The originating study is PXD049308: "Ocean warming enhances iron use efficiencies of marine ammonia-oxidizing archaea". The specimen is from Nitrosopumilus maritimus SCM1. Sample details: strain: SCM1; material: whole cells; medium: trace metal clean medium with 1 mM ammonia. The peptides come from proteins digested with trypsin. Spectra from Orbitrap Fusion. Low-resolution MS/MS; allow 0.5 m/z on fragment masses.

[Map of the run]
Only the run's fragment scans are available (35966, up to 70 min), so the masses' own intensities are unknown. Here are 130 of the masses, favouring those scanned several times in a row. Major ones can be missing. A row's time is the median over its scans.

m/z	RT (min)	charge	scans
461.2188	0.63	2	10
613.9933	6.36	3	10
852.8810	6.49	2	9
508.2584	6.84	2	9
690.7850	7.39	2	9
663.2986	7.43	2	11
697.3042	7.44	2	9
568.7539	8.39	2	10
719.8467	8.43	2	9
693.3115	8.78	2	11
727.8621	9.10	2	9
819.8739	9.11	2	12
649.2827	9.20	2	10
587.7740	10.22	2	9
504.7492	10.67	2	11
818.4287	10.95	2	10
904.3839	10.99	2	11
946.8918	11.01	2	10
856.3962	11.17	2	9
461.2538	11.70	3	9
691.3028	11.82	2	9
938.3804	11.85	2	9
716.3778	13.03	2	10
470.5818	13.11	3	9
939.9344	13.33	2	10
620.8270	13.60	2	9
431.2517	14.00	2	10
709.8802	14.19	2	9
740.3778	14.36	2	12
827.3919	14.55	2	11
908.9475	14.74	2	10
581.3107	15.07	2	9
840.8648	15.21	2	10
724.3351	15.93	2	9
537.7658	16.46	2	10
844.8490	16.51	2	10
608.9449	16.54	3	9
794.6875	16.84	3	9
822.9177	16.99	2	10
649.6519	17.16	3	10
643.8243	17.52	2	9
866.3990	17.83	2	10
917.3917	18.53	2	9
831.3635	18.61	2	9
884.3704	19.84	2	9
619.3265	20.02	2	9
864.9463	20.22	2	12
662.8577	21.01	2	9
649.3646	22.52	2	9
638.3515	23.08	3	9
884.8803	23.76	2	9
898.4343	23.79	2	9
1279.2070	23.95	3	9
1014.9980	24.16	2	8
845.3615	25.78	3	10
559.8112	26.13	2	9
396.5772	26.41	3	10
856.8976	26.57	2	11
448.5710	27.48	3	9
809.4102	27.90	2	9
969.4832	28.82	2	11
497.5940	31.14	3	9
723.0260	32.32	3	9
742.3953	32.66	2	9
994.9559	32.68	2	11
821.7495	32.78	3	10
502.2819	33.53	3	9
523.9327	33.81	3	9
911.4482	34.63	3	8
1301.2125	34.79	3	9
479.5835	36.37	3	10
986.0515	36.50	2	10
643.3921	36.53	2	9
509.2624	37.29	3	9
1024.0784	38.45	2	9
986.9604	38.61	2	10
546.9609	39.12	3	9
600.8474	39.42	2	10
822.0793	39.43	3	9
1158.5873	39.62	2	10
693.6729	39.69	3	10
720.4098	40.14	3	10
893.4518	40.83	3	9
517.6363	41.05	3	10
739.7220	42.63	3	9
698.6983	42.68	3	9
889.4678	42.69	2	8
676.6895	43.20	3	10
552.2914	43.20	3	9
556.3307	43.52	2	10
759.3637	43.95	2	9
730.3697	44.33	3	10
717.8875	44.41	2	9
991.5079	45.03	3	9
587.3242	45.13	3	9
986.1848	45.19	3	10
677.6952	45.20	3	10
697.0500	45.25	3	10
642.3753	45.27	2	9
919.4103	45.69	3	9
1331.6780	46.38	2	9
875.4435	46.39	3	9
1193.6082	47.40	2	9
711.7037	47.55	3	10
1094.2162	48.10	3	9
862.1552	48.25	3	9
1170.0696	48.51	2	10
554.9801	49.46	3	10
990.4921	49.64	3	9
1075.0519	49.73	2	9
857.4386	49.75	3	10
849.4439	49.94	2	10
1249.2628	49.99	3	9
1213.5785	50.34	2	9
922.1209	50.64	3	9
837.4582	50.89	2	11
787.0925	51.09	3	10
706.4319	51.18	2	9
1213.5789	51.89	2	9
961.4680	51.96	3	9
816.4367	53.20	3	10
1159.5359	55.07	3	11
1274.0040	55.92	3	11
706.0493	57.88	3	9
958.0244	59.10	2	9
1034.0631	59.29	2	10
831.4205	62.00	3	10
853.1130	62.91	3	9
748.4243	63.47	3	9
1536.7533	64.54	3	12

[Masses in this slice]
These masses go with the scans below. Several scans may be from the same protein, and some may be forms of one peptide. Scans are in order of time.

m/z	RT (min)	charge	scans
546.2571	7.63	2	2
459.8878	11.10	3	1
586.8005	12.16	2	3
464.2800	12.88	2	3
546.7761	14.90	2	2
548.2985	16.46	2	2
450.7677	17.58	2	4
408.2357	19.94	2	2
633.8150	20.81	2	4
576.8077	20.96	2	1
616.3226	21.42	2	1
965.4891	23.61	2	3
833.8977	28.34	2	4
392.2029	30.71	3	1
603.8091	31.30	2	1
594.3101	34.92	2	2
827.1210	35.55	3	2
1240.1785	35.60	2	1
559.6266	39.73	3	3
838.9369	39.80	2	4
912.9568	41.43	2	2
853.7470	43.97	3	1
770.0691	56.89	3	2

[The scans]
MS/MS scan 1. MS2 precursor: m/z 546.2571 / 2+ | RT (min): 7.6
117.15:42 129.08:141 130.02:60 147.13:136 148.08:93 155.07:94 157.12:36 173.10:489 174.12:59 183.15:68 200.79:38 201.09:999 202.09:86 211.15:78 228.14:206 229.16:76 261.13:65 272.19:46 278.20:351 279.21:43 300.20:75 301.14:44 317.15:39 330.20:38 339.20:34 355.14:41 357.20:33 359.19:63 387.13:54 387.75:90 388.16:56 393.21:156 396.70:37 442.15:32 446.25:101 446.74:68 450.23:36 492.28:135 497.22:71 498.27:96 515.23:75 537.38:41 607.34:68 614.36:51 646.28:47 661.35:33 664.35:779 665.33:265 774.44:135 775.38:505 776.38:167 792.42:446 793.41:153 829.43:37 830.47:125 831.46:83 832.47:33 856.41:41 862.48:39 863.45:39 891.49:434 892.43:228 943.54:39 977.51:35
Match: AEVQGDVDMK
Conf.: 0.99
Could also be: n/a
From: Aconitate hydratase (Nmar_1482, A9A4S4)
Peak annotations: 147.13 is y1, 278.20 is y2, 393.21 is y3, 492.28 is y4, 607.34 is y5, 664.35 is y6, 792.42 is y7, 396.70 is y7^2+, 891.49 is y8, 446.25 is y8^2+, 201.09 is b2, 300.20 is b3, 129.08 is y1-H2O, 261.13 is y2-NH3, 646.28 is y6-H2O, 774.44 is y7-H2O, 775.38 is y7-NH3, 387.75 is y7-H2O^2+, 183.15 is b2-H2O, 173.10 is a2, 272.19 is a3, 537.38 is precursor-H2O^2+, 665.33 is y6 iso1, 776.38 is y7-NH3 iso1, 793.41 is y7 iso1, 892.43 is y8 iso1

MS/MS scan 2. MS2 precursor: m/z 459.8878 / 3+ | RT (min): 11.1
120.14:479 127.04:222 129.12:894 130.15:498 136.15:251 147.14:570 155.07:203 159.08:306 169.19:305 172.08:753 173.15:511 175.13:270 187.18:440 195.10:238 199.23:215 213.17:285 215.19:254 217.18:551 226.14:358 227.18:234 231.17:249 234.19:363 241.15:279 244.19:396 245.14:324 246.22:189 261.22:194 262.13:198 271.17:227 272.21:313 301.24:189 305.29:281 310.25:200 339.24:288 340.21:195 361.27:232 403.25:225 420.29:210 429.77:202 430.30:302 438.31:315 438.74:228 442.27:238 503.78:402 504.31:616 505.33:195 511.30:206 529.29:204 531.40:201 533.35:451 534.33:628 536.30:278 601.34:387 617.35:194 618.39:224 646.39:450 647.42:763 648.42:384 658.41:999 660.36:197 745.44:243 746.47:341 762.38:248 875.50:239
Match: EEIMLNHSYNK
Conf.: 0.99
Could also be: n/a
From: Aconitate hydratase (Nmar_1482, A9A4S4)
Peak annotations: 147.14 is y1, 261.22 is y2, 511.30 is y4, 762.38 is y6, 875.50 is y7, 438.31 is y7^2+, 503.78 is y8^2+, 129.12 is y1-H2O, 241.15 is b2-H2O, 231.17 is a2, 136.15 is Imm-Y

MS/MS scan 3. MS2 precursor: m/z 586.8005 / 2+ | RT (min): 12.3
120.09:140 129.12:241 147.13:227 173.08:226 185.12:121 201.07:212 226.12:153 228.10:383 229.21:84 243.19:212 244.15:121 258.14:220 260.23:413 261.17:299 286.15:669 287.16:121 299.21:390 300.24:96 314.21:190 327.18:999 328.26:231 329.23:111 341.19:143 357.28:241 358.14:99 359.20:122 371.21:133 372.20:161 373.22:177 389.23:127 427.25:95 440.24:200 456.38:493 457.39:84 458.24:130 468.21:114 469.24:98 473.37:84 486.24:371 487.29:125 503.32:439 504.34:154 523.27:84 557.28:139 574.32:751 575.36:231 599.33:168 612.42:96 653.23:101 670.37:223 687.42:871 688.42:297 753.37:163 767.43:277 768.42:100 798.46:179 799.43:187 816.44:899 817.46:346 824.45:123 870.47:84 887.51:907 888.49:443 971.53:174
Match: GDIAELANQNK
Conf.: 0.99
Could also be: n/a
From: Aconitate hydratase (Nmar_1482, A9A4S4)
Peak annotations: 147.13 is y1, 261.17 is y2, 389.23 is y3, 503.32 is y4, 574.32 is y5, 687.42 is y6, 816.44 is y7, 887.51 is y8, 173.08 is b2, 286.15 is b3, 357.28 is b4, 486.24 is b5, 599.33 is b6, 670.37 is b7, 129.12 is y1-H2O, 243.19 is y2-H2O, 371.21 is y3-H2O, 372.20 is y3-NH3, 557.28 is y5-NH3, 798.46 is y7-H2O, 799.43 is y7-NH3, 870.47 is y8-NH3, 468.21 is b5-H2O, 767.43 is b8-NH3, 258.14 is a3, 458.24 is a5, 487.29 is b5 iso1, 504.34 is y4 iso1, 575.36 is y5 iso1, 688.42 is y6 iso1, 768.42 is b8-NH3 iso1, 817.46 is y7 iso1, 888.49 is y8 iso1

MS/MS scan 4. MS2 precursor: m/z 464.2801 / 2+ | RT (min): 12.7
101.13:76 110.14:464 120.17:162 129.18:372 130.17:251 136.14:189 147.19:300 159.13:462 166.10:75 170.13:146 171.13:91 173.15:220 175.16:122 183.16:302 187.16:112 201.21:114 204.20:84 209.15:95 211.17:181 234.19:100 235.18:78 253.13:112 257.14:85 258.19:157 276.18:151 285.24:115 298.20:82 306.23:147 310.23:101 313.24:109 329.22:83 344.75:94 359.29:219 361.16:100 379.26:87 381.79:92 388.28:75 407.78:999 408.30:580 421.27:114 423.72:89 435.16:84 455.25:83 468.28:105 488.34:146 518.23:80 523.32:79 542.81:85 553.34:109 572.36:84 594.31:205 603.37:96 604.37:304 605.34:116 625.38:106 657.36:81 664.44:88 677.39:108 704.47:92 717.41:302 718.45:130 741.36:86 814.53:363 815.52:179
Match: IPIEQISK
Conf.: 0.99
Could also be: n/a
From: Signal transduction protein with CBS domains (Nmar_0164, A9A1T9)
Peak annotations: 147.19 is y1, 234.19 is y2, 604.37 is y5, 717.41 is y6, 359.29 is y6^2+, 814.53 is y7, 407.78 is y7^2+, 211.17 is b2, 129.18 is y1-H2O, 329.22 is y3-H2O, 306.23 is b3-H2O, 677.39 is b6-NH3, 183.16 is a2, 455.25 is precursor-H2O^2+, 605.34 is y5 iso1, 718.45 is y6 iso1, 815.52 is y7 iso1

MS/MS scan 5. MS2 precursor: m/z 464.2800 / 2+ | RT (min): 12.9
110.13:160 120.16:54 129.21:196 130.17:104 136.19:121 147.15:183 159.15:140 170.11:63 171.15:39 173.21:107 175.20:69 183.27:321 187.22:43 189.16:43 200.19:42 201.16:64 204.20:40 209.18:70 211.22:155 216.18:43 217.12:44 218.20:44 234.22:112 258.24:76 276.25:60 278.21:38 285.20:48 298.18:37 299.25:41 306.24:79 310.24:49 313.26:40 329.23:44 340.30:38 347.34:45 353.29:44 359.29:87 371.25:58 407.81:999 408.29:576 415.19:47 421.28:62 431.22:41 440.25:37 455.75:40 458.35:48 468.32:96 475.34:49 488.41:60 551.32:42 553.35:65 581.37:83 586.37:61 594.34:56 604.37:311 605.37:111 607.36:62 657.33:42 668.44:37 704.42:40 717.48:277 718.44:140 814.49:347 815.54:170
Same precursor as scan 4 and at about the same time. Recurring here: scan 4's b2, y1, y2, y5, y6, y6^2+, y7 and y7^2+.
Match: IPIEQISK
Conf.: 0.99
Could also be: n/a
From: Signal transduction protein with CBS domains (Nmar_0164, A9A1T9)
Peak annotations: 147.15 is y1, 234.22 is y2, 347.34 is y3, 475.34 is y4, 604.37 is y5, 717.48 is y6, 359.29 is y6^2+, 814.49 is y7, 407.81 is y7^2+, 211.22 is b2, 581.37 is b5, 129.21 is y1-H2O, 216.18 is y2-H2O, 217.12 is y2-NH3, 329.23 is y3-H2O, 458.35 is y4-NH3, 586.37 is y5-H2O, 306.24 is b3-H2O, 183.27 is a2, 553.35 is a5, 605.37 is y5 iso1, 718.44 is y6 iso1, 815.54 is y7 iso1

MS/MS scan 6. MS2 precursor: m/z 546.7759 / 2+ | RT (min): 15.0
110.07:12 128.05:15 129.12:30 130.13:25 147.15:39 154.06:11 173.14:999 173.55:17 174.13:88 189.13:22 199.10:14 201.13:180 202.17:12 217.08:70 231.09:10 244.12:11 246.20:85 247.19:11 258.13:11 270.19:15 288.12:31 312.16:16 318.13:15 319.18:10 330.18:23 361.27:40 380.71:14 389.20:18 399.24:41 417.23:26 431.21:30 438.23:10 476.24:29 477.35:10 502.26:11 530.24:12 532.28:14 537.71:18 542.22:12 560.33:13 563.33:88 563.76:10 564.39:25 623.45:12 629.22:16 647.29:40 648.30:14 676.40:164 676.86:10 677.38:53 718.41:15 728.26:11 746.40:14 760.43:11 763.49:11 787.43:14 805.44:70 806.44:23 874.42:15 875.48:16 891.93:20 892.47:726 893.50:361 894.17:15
Match: SISELSDDVK
Conf.: 0.99
Could also be: n/a
From: Aconitate hydratase (Nmar_1482, A9A4S4)
Peak annotations: 147.15 is y1, 246.20 is y2, 361.27 is y3, 476.24 is y4, 563.33 is y5, 676.40 is y6, 805.44 is y7, 892.47 is y8, 201.13 is b2, 288.12 is b3, 417.23 is b4, 129.12 is y1-H2O, 399.24 is b4-H2O, 173.14 is a2, 477.35 is y4 iso1, 806.44 is y7 iso1, 893.50 is y8 iso1

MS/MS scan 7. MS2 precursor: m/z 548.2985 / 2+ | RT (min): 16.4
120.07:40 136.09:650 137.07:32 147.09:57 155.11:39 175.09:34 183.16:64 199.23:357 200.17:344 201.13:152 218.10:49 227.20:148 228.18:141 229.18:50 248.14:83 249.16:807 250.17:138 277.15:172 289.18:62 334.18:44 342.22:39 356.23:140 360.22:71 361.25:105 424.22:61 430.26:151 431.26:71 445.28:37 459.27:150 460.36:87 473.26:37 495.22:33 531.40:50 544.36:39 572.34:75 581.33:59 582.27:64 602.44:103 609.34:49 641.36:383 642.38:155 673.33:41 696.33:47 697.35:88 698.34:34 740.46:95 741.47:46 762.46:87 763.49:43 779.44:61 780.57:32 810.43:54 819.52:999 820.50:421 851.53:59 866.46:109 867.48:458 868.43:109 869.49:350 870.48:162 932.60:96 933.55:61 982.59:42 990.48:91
Match: YLGC(+57.02)AAVITK
Conf.: 0.99
Could also be: n/a
From: Aconitate hydratase (Nmar_1482, A9A4S4)
Peak annotations: 147.09 is y1, 248.14 is y2, 361.25 is y3, 460.36 is y4, 531.40 is y5, 602.44 is y6, 762.46 is y7, 819.52 is y8, 932.60 is y9, 277.15 is b2, 334.18 is b3, 249.16 is a2, 763.49 is y7 iso1, 820.50 is y8 iso1, 933.55 is y9 iso1

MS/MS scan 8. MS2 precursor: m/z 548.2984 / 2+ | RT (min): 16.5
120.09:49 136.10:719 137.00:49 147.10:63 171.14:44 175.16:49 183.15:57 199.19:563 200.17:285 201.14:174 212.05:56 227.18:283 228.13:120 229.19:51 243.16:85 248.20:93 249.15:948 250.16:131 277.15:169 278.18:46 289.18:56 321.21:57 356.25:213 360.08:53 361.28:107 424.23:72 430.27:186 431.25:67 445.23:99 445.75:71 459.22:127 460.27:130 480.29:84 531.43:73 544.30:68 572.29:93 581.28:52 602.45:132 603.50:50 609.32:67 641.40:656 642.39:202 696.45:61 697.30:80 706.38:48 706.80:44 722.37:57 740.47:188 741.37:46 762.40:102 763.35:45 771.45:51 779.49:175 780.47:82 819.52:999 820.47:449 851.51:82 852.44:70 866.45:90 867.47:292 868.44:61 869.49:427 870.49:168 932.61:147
Same precursor as scan 7 and at about the same time. Recurring here: that scan's y2, y3, y4, y5, y6, y7, y8 and y9.
Match: YLGC(+57.02)AAVITK
Conf.: 0.99
Could also be: n/a
From: Aconitate hydratase (Nmar_1482, A9A4S4)
Peak annotations: 147.10 is y1, 248.20 is y2, 361.28 is y3, 460.27 is y4, 531.43 is y5, 602.45 is y6, 762.40 is y7, 819.52 is y8, 932.61 is y9, 277.15 is b2, 249.15 is a2, 603.50 is y6 iso1, 763.35 is y7 iso1, 820.47 is y8 iso1

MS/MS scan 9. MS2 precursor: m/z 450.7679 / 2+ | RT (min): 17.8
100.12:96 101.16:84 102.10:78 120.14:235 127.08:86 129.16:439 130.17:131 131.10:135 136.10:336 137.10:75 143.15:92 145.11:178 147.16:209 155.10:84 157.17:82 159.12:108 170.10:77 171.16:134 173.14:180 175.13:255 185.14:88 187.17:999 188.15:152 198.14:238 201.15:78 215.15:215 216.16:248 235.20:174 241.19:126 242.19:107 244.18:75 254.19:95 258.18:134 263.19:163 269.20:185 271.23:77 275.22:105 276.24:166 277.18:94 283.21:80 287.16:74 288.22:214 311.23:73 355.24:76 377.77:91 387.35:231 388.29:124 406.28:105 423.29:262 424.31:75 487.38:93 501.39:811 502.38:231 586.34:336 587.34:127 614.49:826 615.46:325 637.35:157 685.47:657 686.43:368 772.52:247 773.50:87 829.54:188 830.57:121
Match: AGSALNVLR
Conf.: 0.99
Could also be: n/a
From: Aconitate hydratase (Nmar_1482, A9A4S4)
Peak annotations: 175.13 is y1, 288.22 is y2, 387.35 is y3, 501.39 is y4, 614.49 is y5, 685.47 is y6, 772.52 is y7, 829.54 is y8, 129.16 is b2, 216.16 is b3, 287.16 is b4, 157.17 is y1-H2O, 271.23 is y2-NH3, 198.14 is b3-H2O, 269.20 is b4-H2O, 502.38 is y4 iso1, 615.46 is y5 iso1, 686.43 is y6 iso1, 773.50 is y7 iso1, 830.57 is y8 iso1

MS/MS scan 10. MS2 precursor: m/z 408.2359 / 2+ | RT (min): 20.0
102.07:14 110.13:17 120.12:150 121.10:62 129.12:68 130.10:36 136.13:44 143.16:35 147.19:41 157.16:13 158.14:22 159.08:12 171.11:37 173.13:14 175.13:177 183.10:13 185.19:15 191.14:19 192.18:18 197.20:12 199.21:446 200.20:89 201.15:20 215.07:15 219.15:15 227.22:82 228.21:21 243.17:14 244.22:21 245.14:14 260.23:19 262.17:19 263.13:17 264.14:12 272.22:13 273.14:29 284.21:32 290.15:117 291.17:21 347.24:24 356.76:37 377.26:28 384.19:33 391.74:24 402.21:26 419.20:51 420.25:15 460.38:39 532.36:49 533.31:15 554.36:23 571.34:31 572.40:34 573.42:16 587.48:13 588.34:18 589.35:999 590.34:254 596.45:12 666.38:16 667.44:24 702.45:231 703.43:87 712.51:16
Match: LLGLEDR
Conf.: 0.90
Could also be: n/a
Peak annotations: 175.13 is y1, 290.15 is y2, 419.20 is y3, 532.36 is y4, 589.35 is y5, 702.45 is y6, 227.22 is b2, 284.21 is b3, 158.14 is y1-NH3, 273.14 is y2-NH3, 402.21 is y3-NH3, 571.34 is y5-H2O, 199.21 is a2, 420.25 is y3 iso1, 533.31 is y4 iso1, 590.34 is y5 iso1, 703.43 is y6 iso1

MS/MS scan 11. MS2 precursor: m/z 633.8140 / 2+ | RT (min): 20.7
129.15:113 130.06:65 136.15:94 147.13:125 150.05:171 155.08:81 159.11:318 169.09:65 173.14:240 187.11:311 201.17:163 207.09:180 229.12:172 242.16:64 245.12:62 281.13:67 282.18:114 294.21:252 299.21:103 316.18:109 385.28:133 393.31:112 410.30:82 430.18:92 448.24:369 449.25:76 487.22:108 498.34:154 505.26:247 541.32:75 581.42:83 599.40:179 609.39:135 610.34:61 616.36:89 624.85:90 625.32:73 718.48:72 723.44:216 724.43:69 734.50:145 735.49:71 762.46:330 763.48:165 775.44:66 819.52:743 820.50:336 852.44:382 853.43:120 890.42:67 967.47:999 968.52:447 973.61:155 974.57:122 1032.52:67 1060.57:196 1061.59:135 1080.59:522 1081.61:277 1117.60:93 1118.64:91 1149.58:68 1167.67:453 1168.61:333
Match: VSLDENSEVFK
Conf.: 0.99
Could also be: n/a
From: Aconitate hydratase (Nmar_1482, A9A4S4)
Peak annotations: 147.13 is y1, 294.21 is y2, 393.31 is y3, 609.39 is y5, 723.44 is y6, 852.44 is y7, 967.47 is y8, 1080.59 is y9, 1167.67 is y10, 187.11 is b2, 973.61 is b9, 129.15 is y1-H2O, 505.26 is y4-NH3, 1149.58 is y10-H2O, 169.09 is b2-H2O, 282.18 is b3-H2O, 159.11 is a2, 624.85 is precursor-H2O^2+, 610.34 is y5 iso1, 724.43 is y6 iso1, 853.43 is y7 iso1, 968.52 is y8 iso1, 974.57 is b9 iso1, 1081.61 is y9 iso1, 1168.61 is y10 iso1

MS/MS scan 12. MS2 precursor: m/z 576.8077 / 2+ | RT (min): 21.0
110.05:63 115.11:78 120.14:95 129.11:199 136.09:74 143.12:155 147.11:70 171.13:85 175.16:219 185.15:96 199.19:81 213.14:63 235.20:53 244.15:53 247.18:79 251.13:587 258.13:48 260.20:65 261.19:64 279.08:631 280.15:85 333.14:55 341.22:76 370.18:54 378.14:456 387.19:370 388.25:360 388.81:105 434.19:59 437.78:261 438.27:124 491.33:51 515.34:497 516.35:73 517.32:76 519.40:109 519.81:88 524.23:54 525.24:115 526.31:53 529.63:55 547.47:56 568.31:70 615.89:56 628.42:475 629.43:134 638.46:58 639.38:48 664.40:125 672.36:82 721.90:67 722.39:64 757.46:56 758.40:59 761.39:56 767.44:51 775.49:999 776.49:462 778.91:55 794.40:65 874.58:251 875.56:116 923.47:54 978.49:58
Match: DYVFLKPDR
Conf.: 0.99
Could also be: n/a
From: Aconitate hydratase (Nmar_1482, A9A4S4)
Peak annotations: 175.16 is y1, 387.19 is y3, 515.34 is y4, 628.42 is y5, 775.49 is y6, 874.58 is y7, 437.78 is y7^2+, 519.40 is y8^2+, 279.08 is b2, 378.14 is b3, 525.24 is b4, 638.46 is b5, 978.49 is b8, 370.18 is y3-NH3, 757.46 is y6-H2O, 758.40 is y6-NH3, 251.13 is a2, 120.14 is Imm-F, 136.09 is Imm-Y, 516.35 is y4 iso1, 526.31 is b4 iso1, 629.43 is y5 iso1, 776.49 is y6 iso1, 875.56 is y7 iso1

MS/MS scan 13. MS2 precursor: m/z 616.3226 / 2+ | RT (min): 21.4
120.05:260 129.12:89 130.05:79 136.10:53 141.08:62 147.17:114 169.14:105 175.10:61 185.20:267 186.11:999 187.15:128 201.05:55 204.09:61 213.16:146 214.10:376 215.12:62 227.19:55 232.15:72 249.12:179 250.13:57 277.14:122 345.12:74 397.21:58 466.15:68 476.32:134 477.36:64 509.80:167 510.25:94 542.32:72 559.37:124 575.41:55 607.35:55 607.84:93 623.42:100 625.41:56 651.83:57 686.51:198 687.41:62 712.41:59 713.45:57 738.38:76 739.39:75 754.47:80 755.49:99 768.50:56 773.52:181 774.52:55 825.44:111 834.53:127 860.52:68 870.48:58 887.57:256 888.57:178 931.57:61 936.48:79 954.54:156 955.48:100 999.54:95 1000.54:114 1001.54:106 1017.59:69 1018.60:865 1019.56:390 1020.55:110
Match: NVMNSPITIDK
Conf.: 0.99
Could also be: n/a
From: Signal transduction protein with CBS domains (Nmar_0164, A9A1T9)
Peak annotations: 147.17 is y1, 476.32 is y4, 686.51 is y6, 773.52 is y7, 887.57 is y8, 1018.60 is y9, 509.80 is y9^2+, 559.37 is y10^2+, 214.10 is b2, 345.12 is b3, 129.12 is y1-H2O, 755.49 is y7-H2O, 870.48 is y8-NH3, 1000.54 is y9-H2O, 625.41 is b6-H2O, 738.38 is b7-H2O, 186.11 is a2, 607.35 is precursor-H2O^2+, 687.41 is y6 iso1, 774.52 is y7 iso1, 888.57 is y8 iso1, 1019.56 is y9 iso1

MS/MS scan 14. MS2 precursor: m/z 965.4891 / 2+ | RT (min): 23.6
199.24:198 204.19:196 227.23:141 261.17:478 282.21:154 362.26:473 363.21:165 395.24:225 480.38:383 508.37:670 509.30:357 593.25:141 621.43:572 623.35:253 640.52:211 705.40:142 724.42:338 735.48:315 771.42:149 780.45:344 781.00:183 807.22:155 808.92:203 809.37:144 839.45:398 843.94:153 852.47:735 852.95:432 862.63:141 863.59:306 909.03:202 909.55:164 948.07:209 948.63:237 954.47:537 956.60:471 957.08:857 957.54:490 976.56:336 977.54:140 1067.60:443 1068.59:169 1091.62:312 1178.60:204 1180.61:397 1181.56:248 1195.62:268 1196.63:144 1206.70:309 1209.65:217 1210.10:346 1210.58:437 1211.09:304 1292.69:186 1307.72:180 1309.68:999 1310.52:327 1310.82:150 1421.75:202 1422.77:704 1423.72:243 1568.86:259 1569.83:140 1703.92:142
Match: ILSGHLNQIDDTNFTGGK
Conf.: 0.99
Could also be: n/a
From: Aconitate hydratase (Nmar_1482, A9A4S4)
Peak annotations: 204.19 is y2, 261.17 is y3, 362.26 is y4, 623.35 is y6, 724.42 is y7, 839.45 is y8, 954.47 is y9, 1067.60 is y10, 1195.62 is y11, 1309.68 is y12, 1422.77 is y13, 780.45 is y14^2+, 808.92 is y15^2+, 1703.92 is y16, 852.47 is y16^2+, 909.03 is y17^2+, 227.23 is b2, 508.37 is b5, 621.43 is b6, 735.48 is b7, 863.59 is b8, 976.56 is b9, 1091.62 is b10, 1206.70 is b11, 1307.72 is b12, 1421.75 is b13, 1568.86 is b14, 1178.60 is y11-NH3, 1292.69 is y12-NH3, 771.42 is y14-H2O^2+, 199.24 is a2, 480.38 is a5, 948.63 is a9, 956.60 is precursor-H2O^2+, 363.21 is y4 iso1, 977.54 is b9 iso1, 1068.59 is y10 iso1, 1196.63 is y11 iso1, 1310.52 is y12 iso1, 1423.72 is y13 iso1, 1569.83 is b14 iso1

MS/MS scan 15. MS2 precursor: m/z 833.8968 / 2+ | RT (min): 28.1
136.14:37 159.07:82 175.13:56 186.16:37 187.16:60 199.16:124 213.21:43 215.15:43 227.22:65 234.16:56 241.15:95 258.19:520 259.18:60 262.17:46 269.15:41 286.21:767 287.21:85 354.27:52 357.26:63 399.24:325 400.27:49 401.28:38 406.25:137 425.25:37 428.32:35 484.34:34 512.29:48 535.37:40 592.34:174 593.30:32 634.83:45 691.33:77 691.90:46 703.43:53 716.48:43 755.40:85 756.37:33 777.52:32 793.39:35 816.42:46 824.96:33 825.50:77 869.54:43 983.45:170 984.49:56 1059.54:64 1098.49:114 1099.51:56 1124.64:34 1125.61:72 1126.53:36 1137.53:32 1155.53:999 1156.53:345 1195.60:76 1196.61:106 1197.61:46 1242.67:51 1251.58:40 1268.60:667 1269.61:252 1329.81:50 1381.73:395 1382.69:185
Match: WVIIGDNNYGEGSSR
Conf.: 0.99
Could also be: n/a
From: Aconitate hydratase (Nmar_1482, A9A4S4)
Peak annotations: 175.13 is y1, 262.17 is y2, 406.25 is y4, 535.37 is y5, 592.34 is y6, 755.40 is y7, 869.54 is y8, 983.45 is y9, 1098.49 is y10, 1155.53 is y11, 1268.60 is y12, 634.83 is y12^2+, 1381.73 is y13, 691.33 is y13^2+, 286.21 is b2, 399.24 is b3, 512.29 is b4, 1137.53 is y11-H2O, 1251.58 is y12-NH3, 269.15 is b2-NH3, 258.19 is a2, 484.34 is a4, 824.96 is precursor-H2O^2+, 136.14 is Imm-Y, 400.27 is b3 iso1, 593.30 is y6 iso1, 756.37 is y7 iso1, 984.49 is y9 iso1, 1099.51 is y10 iso1, 1156.53 is y11 iso1, 1269.61 is y12 iso1, 1382.69 is y13 iso1

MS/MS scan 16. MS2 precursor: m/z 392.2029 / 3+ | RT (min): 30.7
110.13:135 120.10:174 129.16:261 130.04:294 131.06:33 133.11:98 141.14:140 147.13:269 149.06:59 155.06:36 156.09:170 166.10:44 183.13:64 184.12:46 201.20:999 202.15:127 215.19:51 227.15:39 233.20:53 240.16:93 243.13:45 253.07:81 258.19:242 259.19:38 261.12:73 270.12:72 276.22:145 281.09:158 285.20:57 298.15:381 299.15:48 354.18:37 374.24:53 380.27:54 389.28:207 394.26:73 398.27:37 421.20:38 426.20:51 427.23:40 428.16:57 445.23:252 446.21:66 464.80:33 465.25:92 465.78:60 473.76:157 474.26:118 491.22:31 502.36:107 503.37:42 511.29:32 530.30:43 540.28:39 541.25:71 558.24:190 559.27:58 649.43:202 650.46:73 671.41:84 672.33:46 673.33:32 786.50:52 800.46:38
Match: DIC(+57.02)HFLLEK
Conf.: 0.99
Could also be: n/a
From: Signal transduction protein with CBS domains (Nmar_0164, A9A1T9)
Peak annotations: 147.13 is y1, 276.22 is y2, 389.28 is y3, 502.36 is y4, 649.43 is y5, 473.76 is y7^2+, 530.30 is y8^2+, 129.16 is y1-H2O, 258.19 is y2-H2O, 201.20 is a2, 110.13 is Imm-H, 120.10 is Imm-F, 503.37 is y4 iso1, 650.46 is y5 iso1

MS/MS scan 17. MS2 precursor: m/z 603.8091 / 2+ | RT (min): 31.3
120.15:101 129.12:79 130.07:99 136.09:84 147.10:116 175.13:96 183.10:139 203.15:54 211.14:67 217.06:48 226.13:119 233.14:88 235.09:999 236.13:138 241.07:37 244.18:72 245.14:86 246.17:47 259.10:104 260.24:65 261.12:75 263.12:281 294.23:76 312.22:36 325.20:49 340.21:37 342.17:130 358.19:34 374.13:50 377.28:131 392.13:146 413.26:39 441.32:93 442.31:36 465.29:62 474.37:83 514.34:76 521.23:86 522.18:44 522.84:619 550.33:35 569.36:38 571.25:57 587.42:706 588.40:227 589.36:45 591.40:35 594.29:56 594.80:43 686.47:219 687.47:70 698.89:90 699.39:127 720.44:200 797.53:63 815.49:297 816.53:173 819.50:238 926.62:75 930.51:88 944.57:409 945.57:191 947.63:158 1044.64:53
Match: DFEEVPIMVK
Conf.: 0.99
Could also be: n/a
From: Aconitate hydratase (Nmar_1482, A9A4S4)
Peak annotations: 147.10 is y1, 377.28 is y3, 587.42 is y5, 294.23 is y5^2+, 686.47 is y6, 815.49 is y7, 944.57 is y8, 263.12 is b2, 392.13 is b3, 521.23 is b4, 129.12 is y1-H2O, 130.07 is y1-NH3, 569.36 is y5-H2O, 797.53 is y7-H2O, 926.62 is y8-H2O, 245.14 is b2-H2O, 374.13 is b3-H2O, 699.39 is b6-H2O, 235.09 is a2, 594.80 is precursor-H2O^2+, 120.15 is Imm-F, 588.40 is y5 iso1, 687.47 is y6 iso1, 816.53 is y7 iso1, 945.57 is y8 iso1

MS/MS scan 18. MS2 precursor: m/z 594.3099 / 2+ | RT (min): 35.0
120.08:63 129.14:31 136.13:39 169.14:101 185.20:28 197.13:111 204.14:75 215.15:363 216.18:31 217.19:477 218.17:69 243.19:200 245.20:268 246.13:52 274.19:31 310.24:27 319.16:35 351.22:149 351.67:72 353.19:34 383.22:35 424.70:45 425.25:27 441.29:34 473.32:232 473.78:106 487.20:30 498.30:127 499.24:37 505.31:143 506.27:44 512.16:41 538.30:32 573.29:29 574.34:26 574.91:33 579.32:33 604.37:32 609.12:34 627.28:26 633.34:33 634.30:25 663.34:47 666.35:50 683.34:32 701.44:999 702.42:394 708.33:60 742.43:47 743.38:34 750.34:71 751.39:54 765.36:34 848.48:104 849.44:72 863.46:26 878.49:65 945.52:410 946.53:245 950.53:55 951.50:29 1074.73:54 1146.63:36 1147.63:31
Match: LEPFPVWDGK
Conf.: 0.99
Could also be: n/a
From: Aconitate hydratase (Nmar_1482, A9A4S4)
Peak annotations: 204.14 is y2, 319.16 is y3, 505.31 is y4, 604.37 is y5, 701.44 is y6, 351.22 is y6^2+, 848.48 is y7, 945.52 is y8, 473.32 is y8^2+, 243.19 is b2, 129.14 is y1-H2O, 215.15 is a2, 120.08 is Imm-F, 506.27 is y4 iso1, 702.42 is y6 iso1, 849.44 is y7 iso1, 946.53 is y8 iso1

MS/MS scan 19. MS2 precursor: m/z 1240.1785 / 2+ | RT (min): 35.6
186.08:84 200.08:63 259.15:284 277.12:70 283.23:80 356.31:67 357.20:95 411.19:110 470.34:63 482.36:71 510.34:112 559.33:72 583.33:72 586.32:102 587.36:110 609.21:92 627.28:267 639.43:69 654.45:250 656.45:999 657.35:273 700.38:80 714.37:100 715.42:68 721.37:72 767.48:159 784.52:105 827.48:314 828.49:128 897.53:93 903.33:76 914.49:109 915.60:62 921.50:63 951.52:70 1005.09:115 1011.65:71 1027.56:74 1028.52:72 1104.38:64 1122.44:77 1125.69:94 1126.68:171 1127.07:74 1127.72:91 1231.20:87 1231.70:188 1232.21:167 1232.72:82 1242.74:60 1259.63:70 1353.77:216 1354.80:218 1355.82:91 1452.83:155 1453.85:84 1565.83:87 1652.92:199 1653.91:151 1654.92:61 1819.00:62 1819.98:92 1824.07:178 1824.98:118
Match: ILEDDKISLVDLNNLQPGQQVK
Conf.: 0.99
Could also be: n/a
From: Aconitate hydratase (Nmar_1482, A9A4S4)
Peak annotations: 559.33 is y5, 656.45 is y6, 784.52 is y7, 1011.65 is y9, 1125.69 is y10, 1353.77 is y12, 1452.83 is y13, 1652.92 is y15, 1005.09 is y18^2+, 1127.07 is y20^2+, 586.32 is b5, 714.37 is b6, 827.48 is b7, 914.49 is b8, 1027.56 is b9, 1126.68 is b10, 1354.80 is b12, 1824.07 is b16, 357.20 is y3-NH3, 639.43 is y6-NH3, 767.48 is y7-NH3, 897.53 is y8 or b8-NH3, 1565.83 is y14 or b14-NH3, 1231.20 is precursor-H2O^2+, 657.35 is y6 iso1, 828.49 is b7 iso1, 915.60 is b8 iso1, 1355.82 is b12 iso1, 1453.85 is y13 iso1, 1653.91 is y15 iso1, 1824.98 is b16 iso1

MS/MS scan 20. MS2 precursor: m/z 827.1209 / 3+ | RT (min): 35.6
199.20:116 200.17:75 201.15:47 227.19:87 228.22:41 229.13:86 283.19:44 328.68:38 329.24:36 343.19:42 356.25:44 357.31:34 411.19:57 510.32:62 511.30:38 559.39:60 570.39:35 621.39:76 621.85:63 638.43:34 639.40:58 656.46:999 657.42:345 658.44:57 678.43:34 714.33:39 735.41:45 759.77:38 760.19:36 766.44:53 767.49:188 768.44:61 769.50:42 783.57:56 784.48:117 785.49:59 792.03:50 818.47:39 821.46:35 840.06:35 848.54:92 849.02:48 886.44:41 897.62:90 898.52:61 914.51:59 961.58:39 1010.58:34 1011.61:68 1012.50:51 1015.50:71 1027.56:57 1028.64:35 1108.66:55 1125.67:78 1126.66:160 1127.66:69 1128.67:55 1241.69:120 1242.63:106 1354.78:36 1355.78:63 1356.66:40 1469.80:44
Same neutral mass as scan 19, at another charge and at about the same time. Shared peaks include scan 19's b9, b10, b12, y5, y6, y7, y9 and y10.
Match: ILEDDKISLVDLNNLQPGQQVK
Conf.: 0.99
Could also be: n/a
From: Aconitate hydratase (Nmar_1482, A9A4S4)
Peak annotations: 559.39 is y5, 656.46 is y6, 784.48 is y7, 897.62 is y8, 1011.61 is y9, 1125.67 is y10, 227.19 is b2, 714.33 is b6, 914.51 is b8, 1027.56 is b9, 1126.66 is b10, 1241.69 is b11, 621.39 is b11^2+, 1354.78 is b12, 792.03 is b14^2+, 848.54 is b15^2+, 229.13 is y2-NH3, 638.43 is y6-H2O, 639.40 is y6-NH3, 766.44 is y7-H2O, 767.49 is y7-NH3, 1010.58 is b9-NH3, 199.20 is a2, 657.42 is y6 iso1, 768.44 is y7-NH3 iso1, 785.49 is y7 iso1, 898.52 is y8 iso1, 1012.50 is y9 iso1, 1028.64 is b9 iso1, 1127.66 is b10 iso1, 1242.63 is b11 iso1

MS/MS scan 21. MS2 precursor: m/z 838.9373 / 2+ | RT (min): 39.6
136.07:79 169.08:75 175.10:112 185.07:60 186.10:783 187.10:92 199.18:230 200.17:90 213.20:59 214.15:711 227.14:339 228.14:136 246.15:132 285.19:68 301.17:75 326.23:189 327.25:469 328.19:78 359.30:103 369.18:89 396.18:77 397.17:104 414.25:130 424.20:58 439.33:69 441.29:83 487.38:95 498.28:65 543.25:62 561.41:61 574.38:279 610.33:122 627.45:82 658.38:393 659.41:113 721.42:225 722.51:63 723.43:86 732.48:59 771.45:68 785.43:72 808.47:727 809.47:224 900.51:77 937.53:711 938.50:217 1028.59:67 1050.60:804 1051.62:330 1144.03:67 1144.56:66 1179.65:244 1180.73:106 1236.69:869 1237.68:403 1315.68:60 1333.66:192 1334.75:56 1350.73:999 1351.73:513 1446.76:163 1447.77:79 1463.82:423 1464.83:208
Match: NVLNGELESFSQIAR
Conf.: 0.99
Could also be: n/a
From: Aconitate hydratase (Nmar_1482, A9A4S4)
Peak annotations: 175.10 is y1, 246.15 is y2, 359.30 is y3, 487.38 is y4, 574.38 is y5, 721.42 is y6, 808.47 is y7, 937.53 is y8, 1050.60 is y9, 1179.65 is y10, 1236.69 is y11, 1350.73 is y12, 1463.82 is y13, 732.48 is y13^2+, 214.15 is b2, 327.25 is b3, 441.29 is b4, 498.28 is b5, 627.45 is b6, 1333.66 is y12-NH3, 1446.76 is y13-NH3, 424.20 is b4-NH3, 610.33 is b6-NH3, 723.43 is b7-NH3, 186.10 is a2, 809.47 is y7 iso1, 1051.62 is y9 iso1, 1180.73 is y10 iso1, 1237.68 is y11 iso1, 1334.75 is y12-NH3 iso1, 1351.73 is y12 iso1, 1447.77 is y13-NH3 iso1, 1464.83 is y13 iso1

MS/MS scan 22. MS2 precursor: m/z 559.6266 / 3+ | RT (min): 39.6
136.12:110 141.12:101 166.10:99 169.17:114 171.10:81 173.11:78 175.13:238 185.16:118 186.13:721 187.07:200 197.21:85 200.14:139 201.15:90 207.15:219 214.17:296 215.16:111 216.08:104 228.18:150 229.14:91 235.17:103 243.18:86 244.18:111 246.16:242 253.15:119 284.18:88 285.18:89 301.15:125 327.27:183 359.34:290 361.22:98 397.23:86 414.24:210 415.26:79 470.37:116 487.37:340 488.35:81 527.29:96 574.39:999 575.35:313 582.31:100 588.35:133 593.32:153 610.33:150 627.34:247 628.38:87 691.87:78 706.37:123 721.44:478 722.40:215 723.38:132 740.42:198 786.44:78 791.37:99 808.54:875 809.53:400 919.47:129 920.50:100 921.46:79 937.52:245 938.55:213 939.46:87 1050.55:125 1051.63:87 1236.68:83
The same neutral mass as scan 21, at another charge and at about the same time. Recurring here: that scan's y3, y4, y5, y6, y7, y8, y9 and y11.
Match: NVLNGELESFSQIAR
Conf.: 0.99
Could also be: n/a
From: Aconitate hydratase (Nmar_1482, A9A4S4)
Peak annotations: 175.13 is y1, 246.16 is y2, 359.34 is y3, 487.37 is y4, 244.18 is y4^2+, 574.39 is y5, 721.44 is y6, 361.22 is y6^2+, 808.54 is y7, 937.52 is y8, 1050.55 is y9, 1236.68 is y11, 214.17 is b2, 327.27 is b3, 627.34 is b6, 740.42 is b7, 228.18 is y2-H2O, 919.47 is y8-H2O, 186.13 is a2, 488.35 is y4 iso1, 575.35 is y5 iso1, 628.38 is b6 iso1, 722.40 is y6 iso1, 809.53 is y7 iso1, 1051.63 is y9 iso1

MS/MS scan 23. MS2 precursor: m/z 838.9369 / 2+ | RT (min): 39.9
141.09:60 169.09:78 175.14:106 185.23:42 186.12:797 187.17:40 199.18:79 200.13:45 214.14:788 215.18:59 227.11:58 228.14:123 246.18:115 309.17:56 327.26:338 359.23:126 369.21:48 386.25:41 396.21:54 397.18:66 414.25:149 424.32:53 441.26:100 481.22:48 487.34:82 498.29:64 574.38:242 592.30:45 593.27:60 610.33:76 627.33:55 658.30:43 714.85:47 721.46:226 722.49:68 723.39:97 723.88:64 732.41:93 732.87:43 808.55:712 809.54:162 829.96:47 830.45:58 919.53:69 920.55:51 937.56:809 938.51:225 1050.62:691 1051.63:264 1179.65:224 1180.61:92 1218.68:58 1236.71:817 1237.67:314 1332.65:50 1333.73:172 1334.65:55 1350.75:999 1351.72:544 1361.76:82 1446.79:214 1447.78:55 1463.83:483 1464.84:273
Same precursor as scan 21 and at about the same time. The peaks in common include scan 21's y7, y8, y9, y10, y11, y12, y13 and y13^2+.
Match: NVLNGELESFSQIAR
Conf.: 0.99
Could also be: n/a
From: Aconitate hydratase (Nmar_1482, A9A4S4)
Peak annotations: 175.14 is y1, 246.18 is y2, 359.23 is y3, 487.34 is y4, 574.38 is y5, 721.46 is y6, 808.55 is y7, 937.56 is y8, 1050.62 is y9, 1179.65 is y10, 1236.71 is y11, 1350.75 is y12, 1463.83 is y13, 732.41 is y13^2+, 214.14 is b2, 327.26 is b3, 441.26 is b4, 498.29 is b5, 627.33 is b6, 228.14 is y2-H2O, 919.53 is y8-H2O, 1218.68 is y11-H2O, 1332.65 is y12-H2O, 1333.73 is y12-NH3, 1446.79 is y13-NH3, 309.17 is b3-H2O, 424.32 is b4-NH3, 481.22 is b5-NH3, 610.33 is b6-NH3, 723.39 is b7-NH3, 186.12 is a2, 829.96 is precursor-H2O^2+, 809.54 is y7 iso1, 1051.63 is y9 iso1, 1180.61 is y10 iso1, 1237.67 is y11 iso1, 1334.65 is y12-NH3 iso1, 1351.72 is y12 iso1, 1447.78 is y13-NH3 iso1, 1464.84 is y13 iso1

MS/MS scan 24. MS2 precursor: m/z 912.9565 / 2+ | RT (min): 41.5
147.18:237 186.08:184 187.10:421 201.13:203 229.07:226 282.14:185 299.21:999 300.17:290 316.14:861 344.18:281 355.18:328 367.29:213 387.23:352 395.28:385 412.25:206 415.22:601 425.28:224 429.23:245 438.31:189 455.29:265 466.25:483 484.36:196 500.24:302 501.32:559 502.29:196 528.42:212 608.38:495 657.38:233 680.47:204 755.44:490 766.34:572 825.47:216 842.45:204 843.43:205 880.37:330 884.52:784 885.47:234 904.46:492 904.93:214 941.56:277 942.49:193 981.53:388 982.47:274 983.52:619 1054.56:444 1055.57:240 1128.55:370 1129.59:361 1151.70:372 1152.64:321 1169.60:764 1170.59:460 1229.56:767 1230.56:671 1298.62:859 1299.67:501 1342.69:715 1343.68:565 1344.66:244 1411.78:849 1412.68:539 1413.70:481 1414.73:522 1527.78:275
Match: QGLLALTFTNPDDYEK
Conf.: 0.99
Could also be: n/a
From: Aconitate hydratase (Nmar_1482, A9A4S4)
Peak annotations: 147.18 is y1, 766.34 is y6, 880.37 is y7, 981.53 is y8, 1128.55 is y9, 1229.56 is y10, 1342.69 is y11, 1413.70 is y12, 186.08 is b2, 299.21 is b3, 412.25 is b4, 282.14 is b3-NH3, 395.28 is b4-NH3, 466.25 is b5-NH3, 680.47 is b7-NH3, 455.29 is a5, 904.93 is precursor-NH3^2+, 982.47 is y8 iso1, 1230.56 is y10 iso1, 1343.68 is y11 iso1, 1414.73 is y12 iso1

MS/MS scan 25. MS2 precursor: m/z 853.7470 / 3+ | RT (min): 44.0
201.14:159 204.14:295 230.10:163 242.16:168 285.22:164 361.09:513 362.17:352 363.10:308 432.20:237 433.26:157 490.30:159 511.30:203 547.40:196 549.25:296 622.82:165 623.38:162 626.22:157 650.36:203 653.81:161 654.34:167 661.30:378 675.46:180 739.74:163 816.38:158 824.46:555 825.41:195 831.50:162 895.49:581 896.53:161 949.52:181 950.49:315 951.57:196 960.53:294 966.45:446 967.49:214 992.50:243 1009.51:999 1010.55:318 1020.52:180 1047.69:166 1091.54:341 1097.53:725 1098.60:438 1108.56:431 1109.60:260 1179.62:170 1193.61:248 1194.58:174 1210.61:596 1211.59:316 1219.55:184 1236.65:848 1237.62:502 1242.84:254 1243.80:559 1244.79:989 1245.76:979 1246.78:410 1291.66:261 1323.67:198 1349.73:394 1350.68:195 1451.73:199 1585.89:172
Match: GHLDNLSDNMLLGAVNAYNDEVGK
Conf.: 0.99
Could also be: n/a
From: Aconitate hydratase (Nmar_1482, A9A4S4)
Peak annotations: 204.14 is y2, 432.20 is y4, 547.40 is y5, 661.30 is y6, 824.46 is y7, 895.49 is y8, 1009.51 is y9, 1108.56 is y10, 1179.62 is y11, 1236.65 is y12, 1349.73 is y13, 675.46 is y13^2+, 650.36 is b6, 966.45 is b9, 1097.53 is b10, 549.25 is b10^2+, 1210.61 is b11, 1323.67 is b12, 1451.73 is b14, 285.22 is y3-H2O, 992.50 is y9-NH3, 1091.54 is y10-NH3, 1242.84 is y23-H2O^2+, 1193.61 is b11-NH3, 653.81 is b12-NH3^2+ or b12-H2O^2+, 825.41 is y7 iso1, 896.53 is y8 iso1, 967.49 is b9 iso1, 1010.55 is y9 iso1, 1098.60 is b10 iso1, 1109.60 is y10 iso1, 1194.58 is b11-NH3 iso1, 1211.59 is b11 iso1, 1237.62 is y12 iso1, 1350.68 is y13 iso1

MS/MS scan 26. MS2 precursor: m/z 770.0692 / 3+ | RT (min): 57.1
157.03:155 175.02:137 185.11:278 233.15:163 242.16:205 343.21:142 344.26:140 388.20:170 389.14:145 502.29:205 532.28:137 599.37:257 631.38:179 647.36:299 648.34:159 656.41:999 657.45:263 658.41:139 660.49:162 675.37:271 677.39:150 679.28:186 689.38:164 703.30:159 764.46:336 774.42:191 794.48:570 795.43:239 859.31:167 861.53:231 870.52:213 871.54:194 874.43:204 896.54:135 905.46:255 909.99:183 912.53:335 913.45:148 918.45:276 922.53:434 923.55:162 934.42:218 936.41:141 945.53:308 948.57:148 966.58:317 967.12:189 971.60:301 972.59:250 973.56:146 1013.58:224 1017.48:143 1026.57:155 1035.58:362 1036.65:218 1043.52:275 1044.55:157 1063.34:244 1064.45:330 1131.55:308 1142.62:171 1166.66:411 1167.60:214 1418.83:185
Match: VALQDVTGQMVMLQFMQAGLK
Conf.: 0.90
Could also be: n/a
From: Aconitate hydratase (Nmar_1482, A9A4S4)
Peak annotations: 388.20 is y4, 647.36 is y6, 794.48 is y7, 922.53 is y8, 1035.58 is y9, 1166.66 is y10, 912.53 is b9, 1043.52 is b10, 1142.62 is b11, 242.16 is y2-H2O, 905.46 is y8-NH3, 1026.57 is b10-NH3, 764.46 is precursor-H2O^3+, 648.34 is y6 iso1, 795.43 is y7 iso1, 913.45 is b9 iso1, 923.55 is y8 iso1, 1036.65 is y9 iso1, 1044.55 is b10 iso1, 1167.60 is y10 iso1

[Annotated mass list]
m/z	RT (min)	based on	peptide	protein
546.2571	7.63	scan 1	AEVQGDVDMK	Aconitate hydratase (A9A4S4)
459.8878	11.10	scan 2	EEIMLNHSYNK	Aconitate hydratase (A9A4S4)
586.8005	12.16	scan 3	GDIAELANQNK	Aconitate hydratase (A9A4S4)
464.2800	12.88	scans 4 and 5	IPIEQISK	Signal transduction protein with CBS domains (A9A1T9)
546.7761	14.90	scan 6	SISELSDDVK	Aconitate hydratase (A9A4S4)
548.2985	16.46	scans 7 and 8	YLGC(+57.02)AAVITK	Aconitate hydratase (A9A4S4)
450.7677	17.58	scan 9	AGSALNVLR	Aconitate hydratase (A9A4S4)
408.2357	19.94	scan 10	LLGLEDR	-
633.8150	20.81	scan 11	VSLDENSEVFK	Aconitate hydratase (A9A4S4)
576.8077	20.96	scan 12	DYVFLKPDR	Aconitate hydratase (A9A4S4)
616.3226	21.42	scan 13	NVMNSPITIDK	Signal transduction protein with CBS domains (A9A1T9)
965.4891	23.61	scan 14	ILSGHLNQIDDTNFTGGK	Aconitate hydratase (A9A4S4)
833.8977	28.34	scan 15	WVIIGDNNYGEGSSR	Aconitate hydratase (A9A4S4)
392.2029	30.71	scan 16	DIC(+57.02)HFLLEK	Signal transduction protein with CBS domains (A9A1T9)
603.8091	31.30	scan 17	DFEEVPIMVK	Aconitate hydratase (A9A4S4)
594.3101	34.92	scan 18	LEPFPVWDGK	Aconitate hydratase (A9A4S4)
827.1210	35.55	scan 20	ILEDDKISLVDLNNLQPGQQVK	Aconitate hydratase (A9A4S4)
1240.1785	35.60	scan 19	ILEDDKISLVDLNNLQPGQQVK	Aconitate hydratase (A9A4S4)
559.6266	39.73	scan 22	NVLNGELESFSQIAR	Aconitate hydratase (A9A4S4)
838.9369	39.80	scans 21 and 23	NVLNGELESFSQIAR	Aconitate hydratase (A9A4S4)
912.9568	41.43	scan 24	QGLLALTFTNPDDYEK	Aconitate hydratase (A9A4S4)
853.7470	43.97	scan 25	GHLDNLSDNMLLGAVNAYNDEVGK	Aconitate hydratase (A9A4S4)
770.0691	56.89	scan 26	VALQDVTGQMVMLQFMQAGLK	Aconitate hydratase (A9A4S4)

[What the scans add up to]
- Scans 1, 2, 3, 6, 7, 8, 9, 11, 12, 14, 15, 17, 18, 19, 20, 21, 22, 23, 24, 25 and 26: 17 peptides of Aconitate hydratase (Nmar_1482, A9A4S4). These scans cover residues 38-85, 101-121, 282-292, 335-344, 544-563, 584-607, 610-624, 633-647, 656-665, 678-715, 726-736 and 744-752 of its 754 residues.
- Scans 4, 5, 13 and 16: 3 peptides of Signal transduction protein with CBS domains (Nmar_0164, A9A1T9). These scans cover residues 6-16, 51-59 and 67-74 of its 274 residues.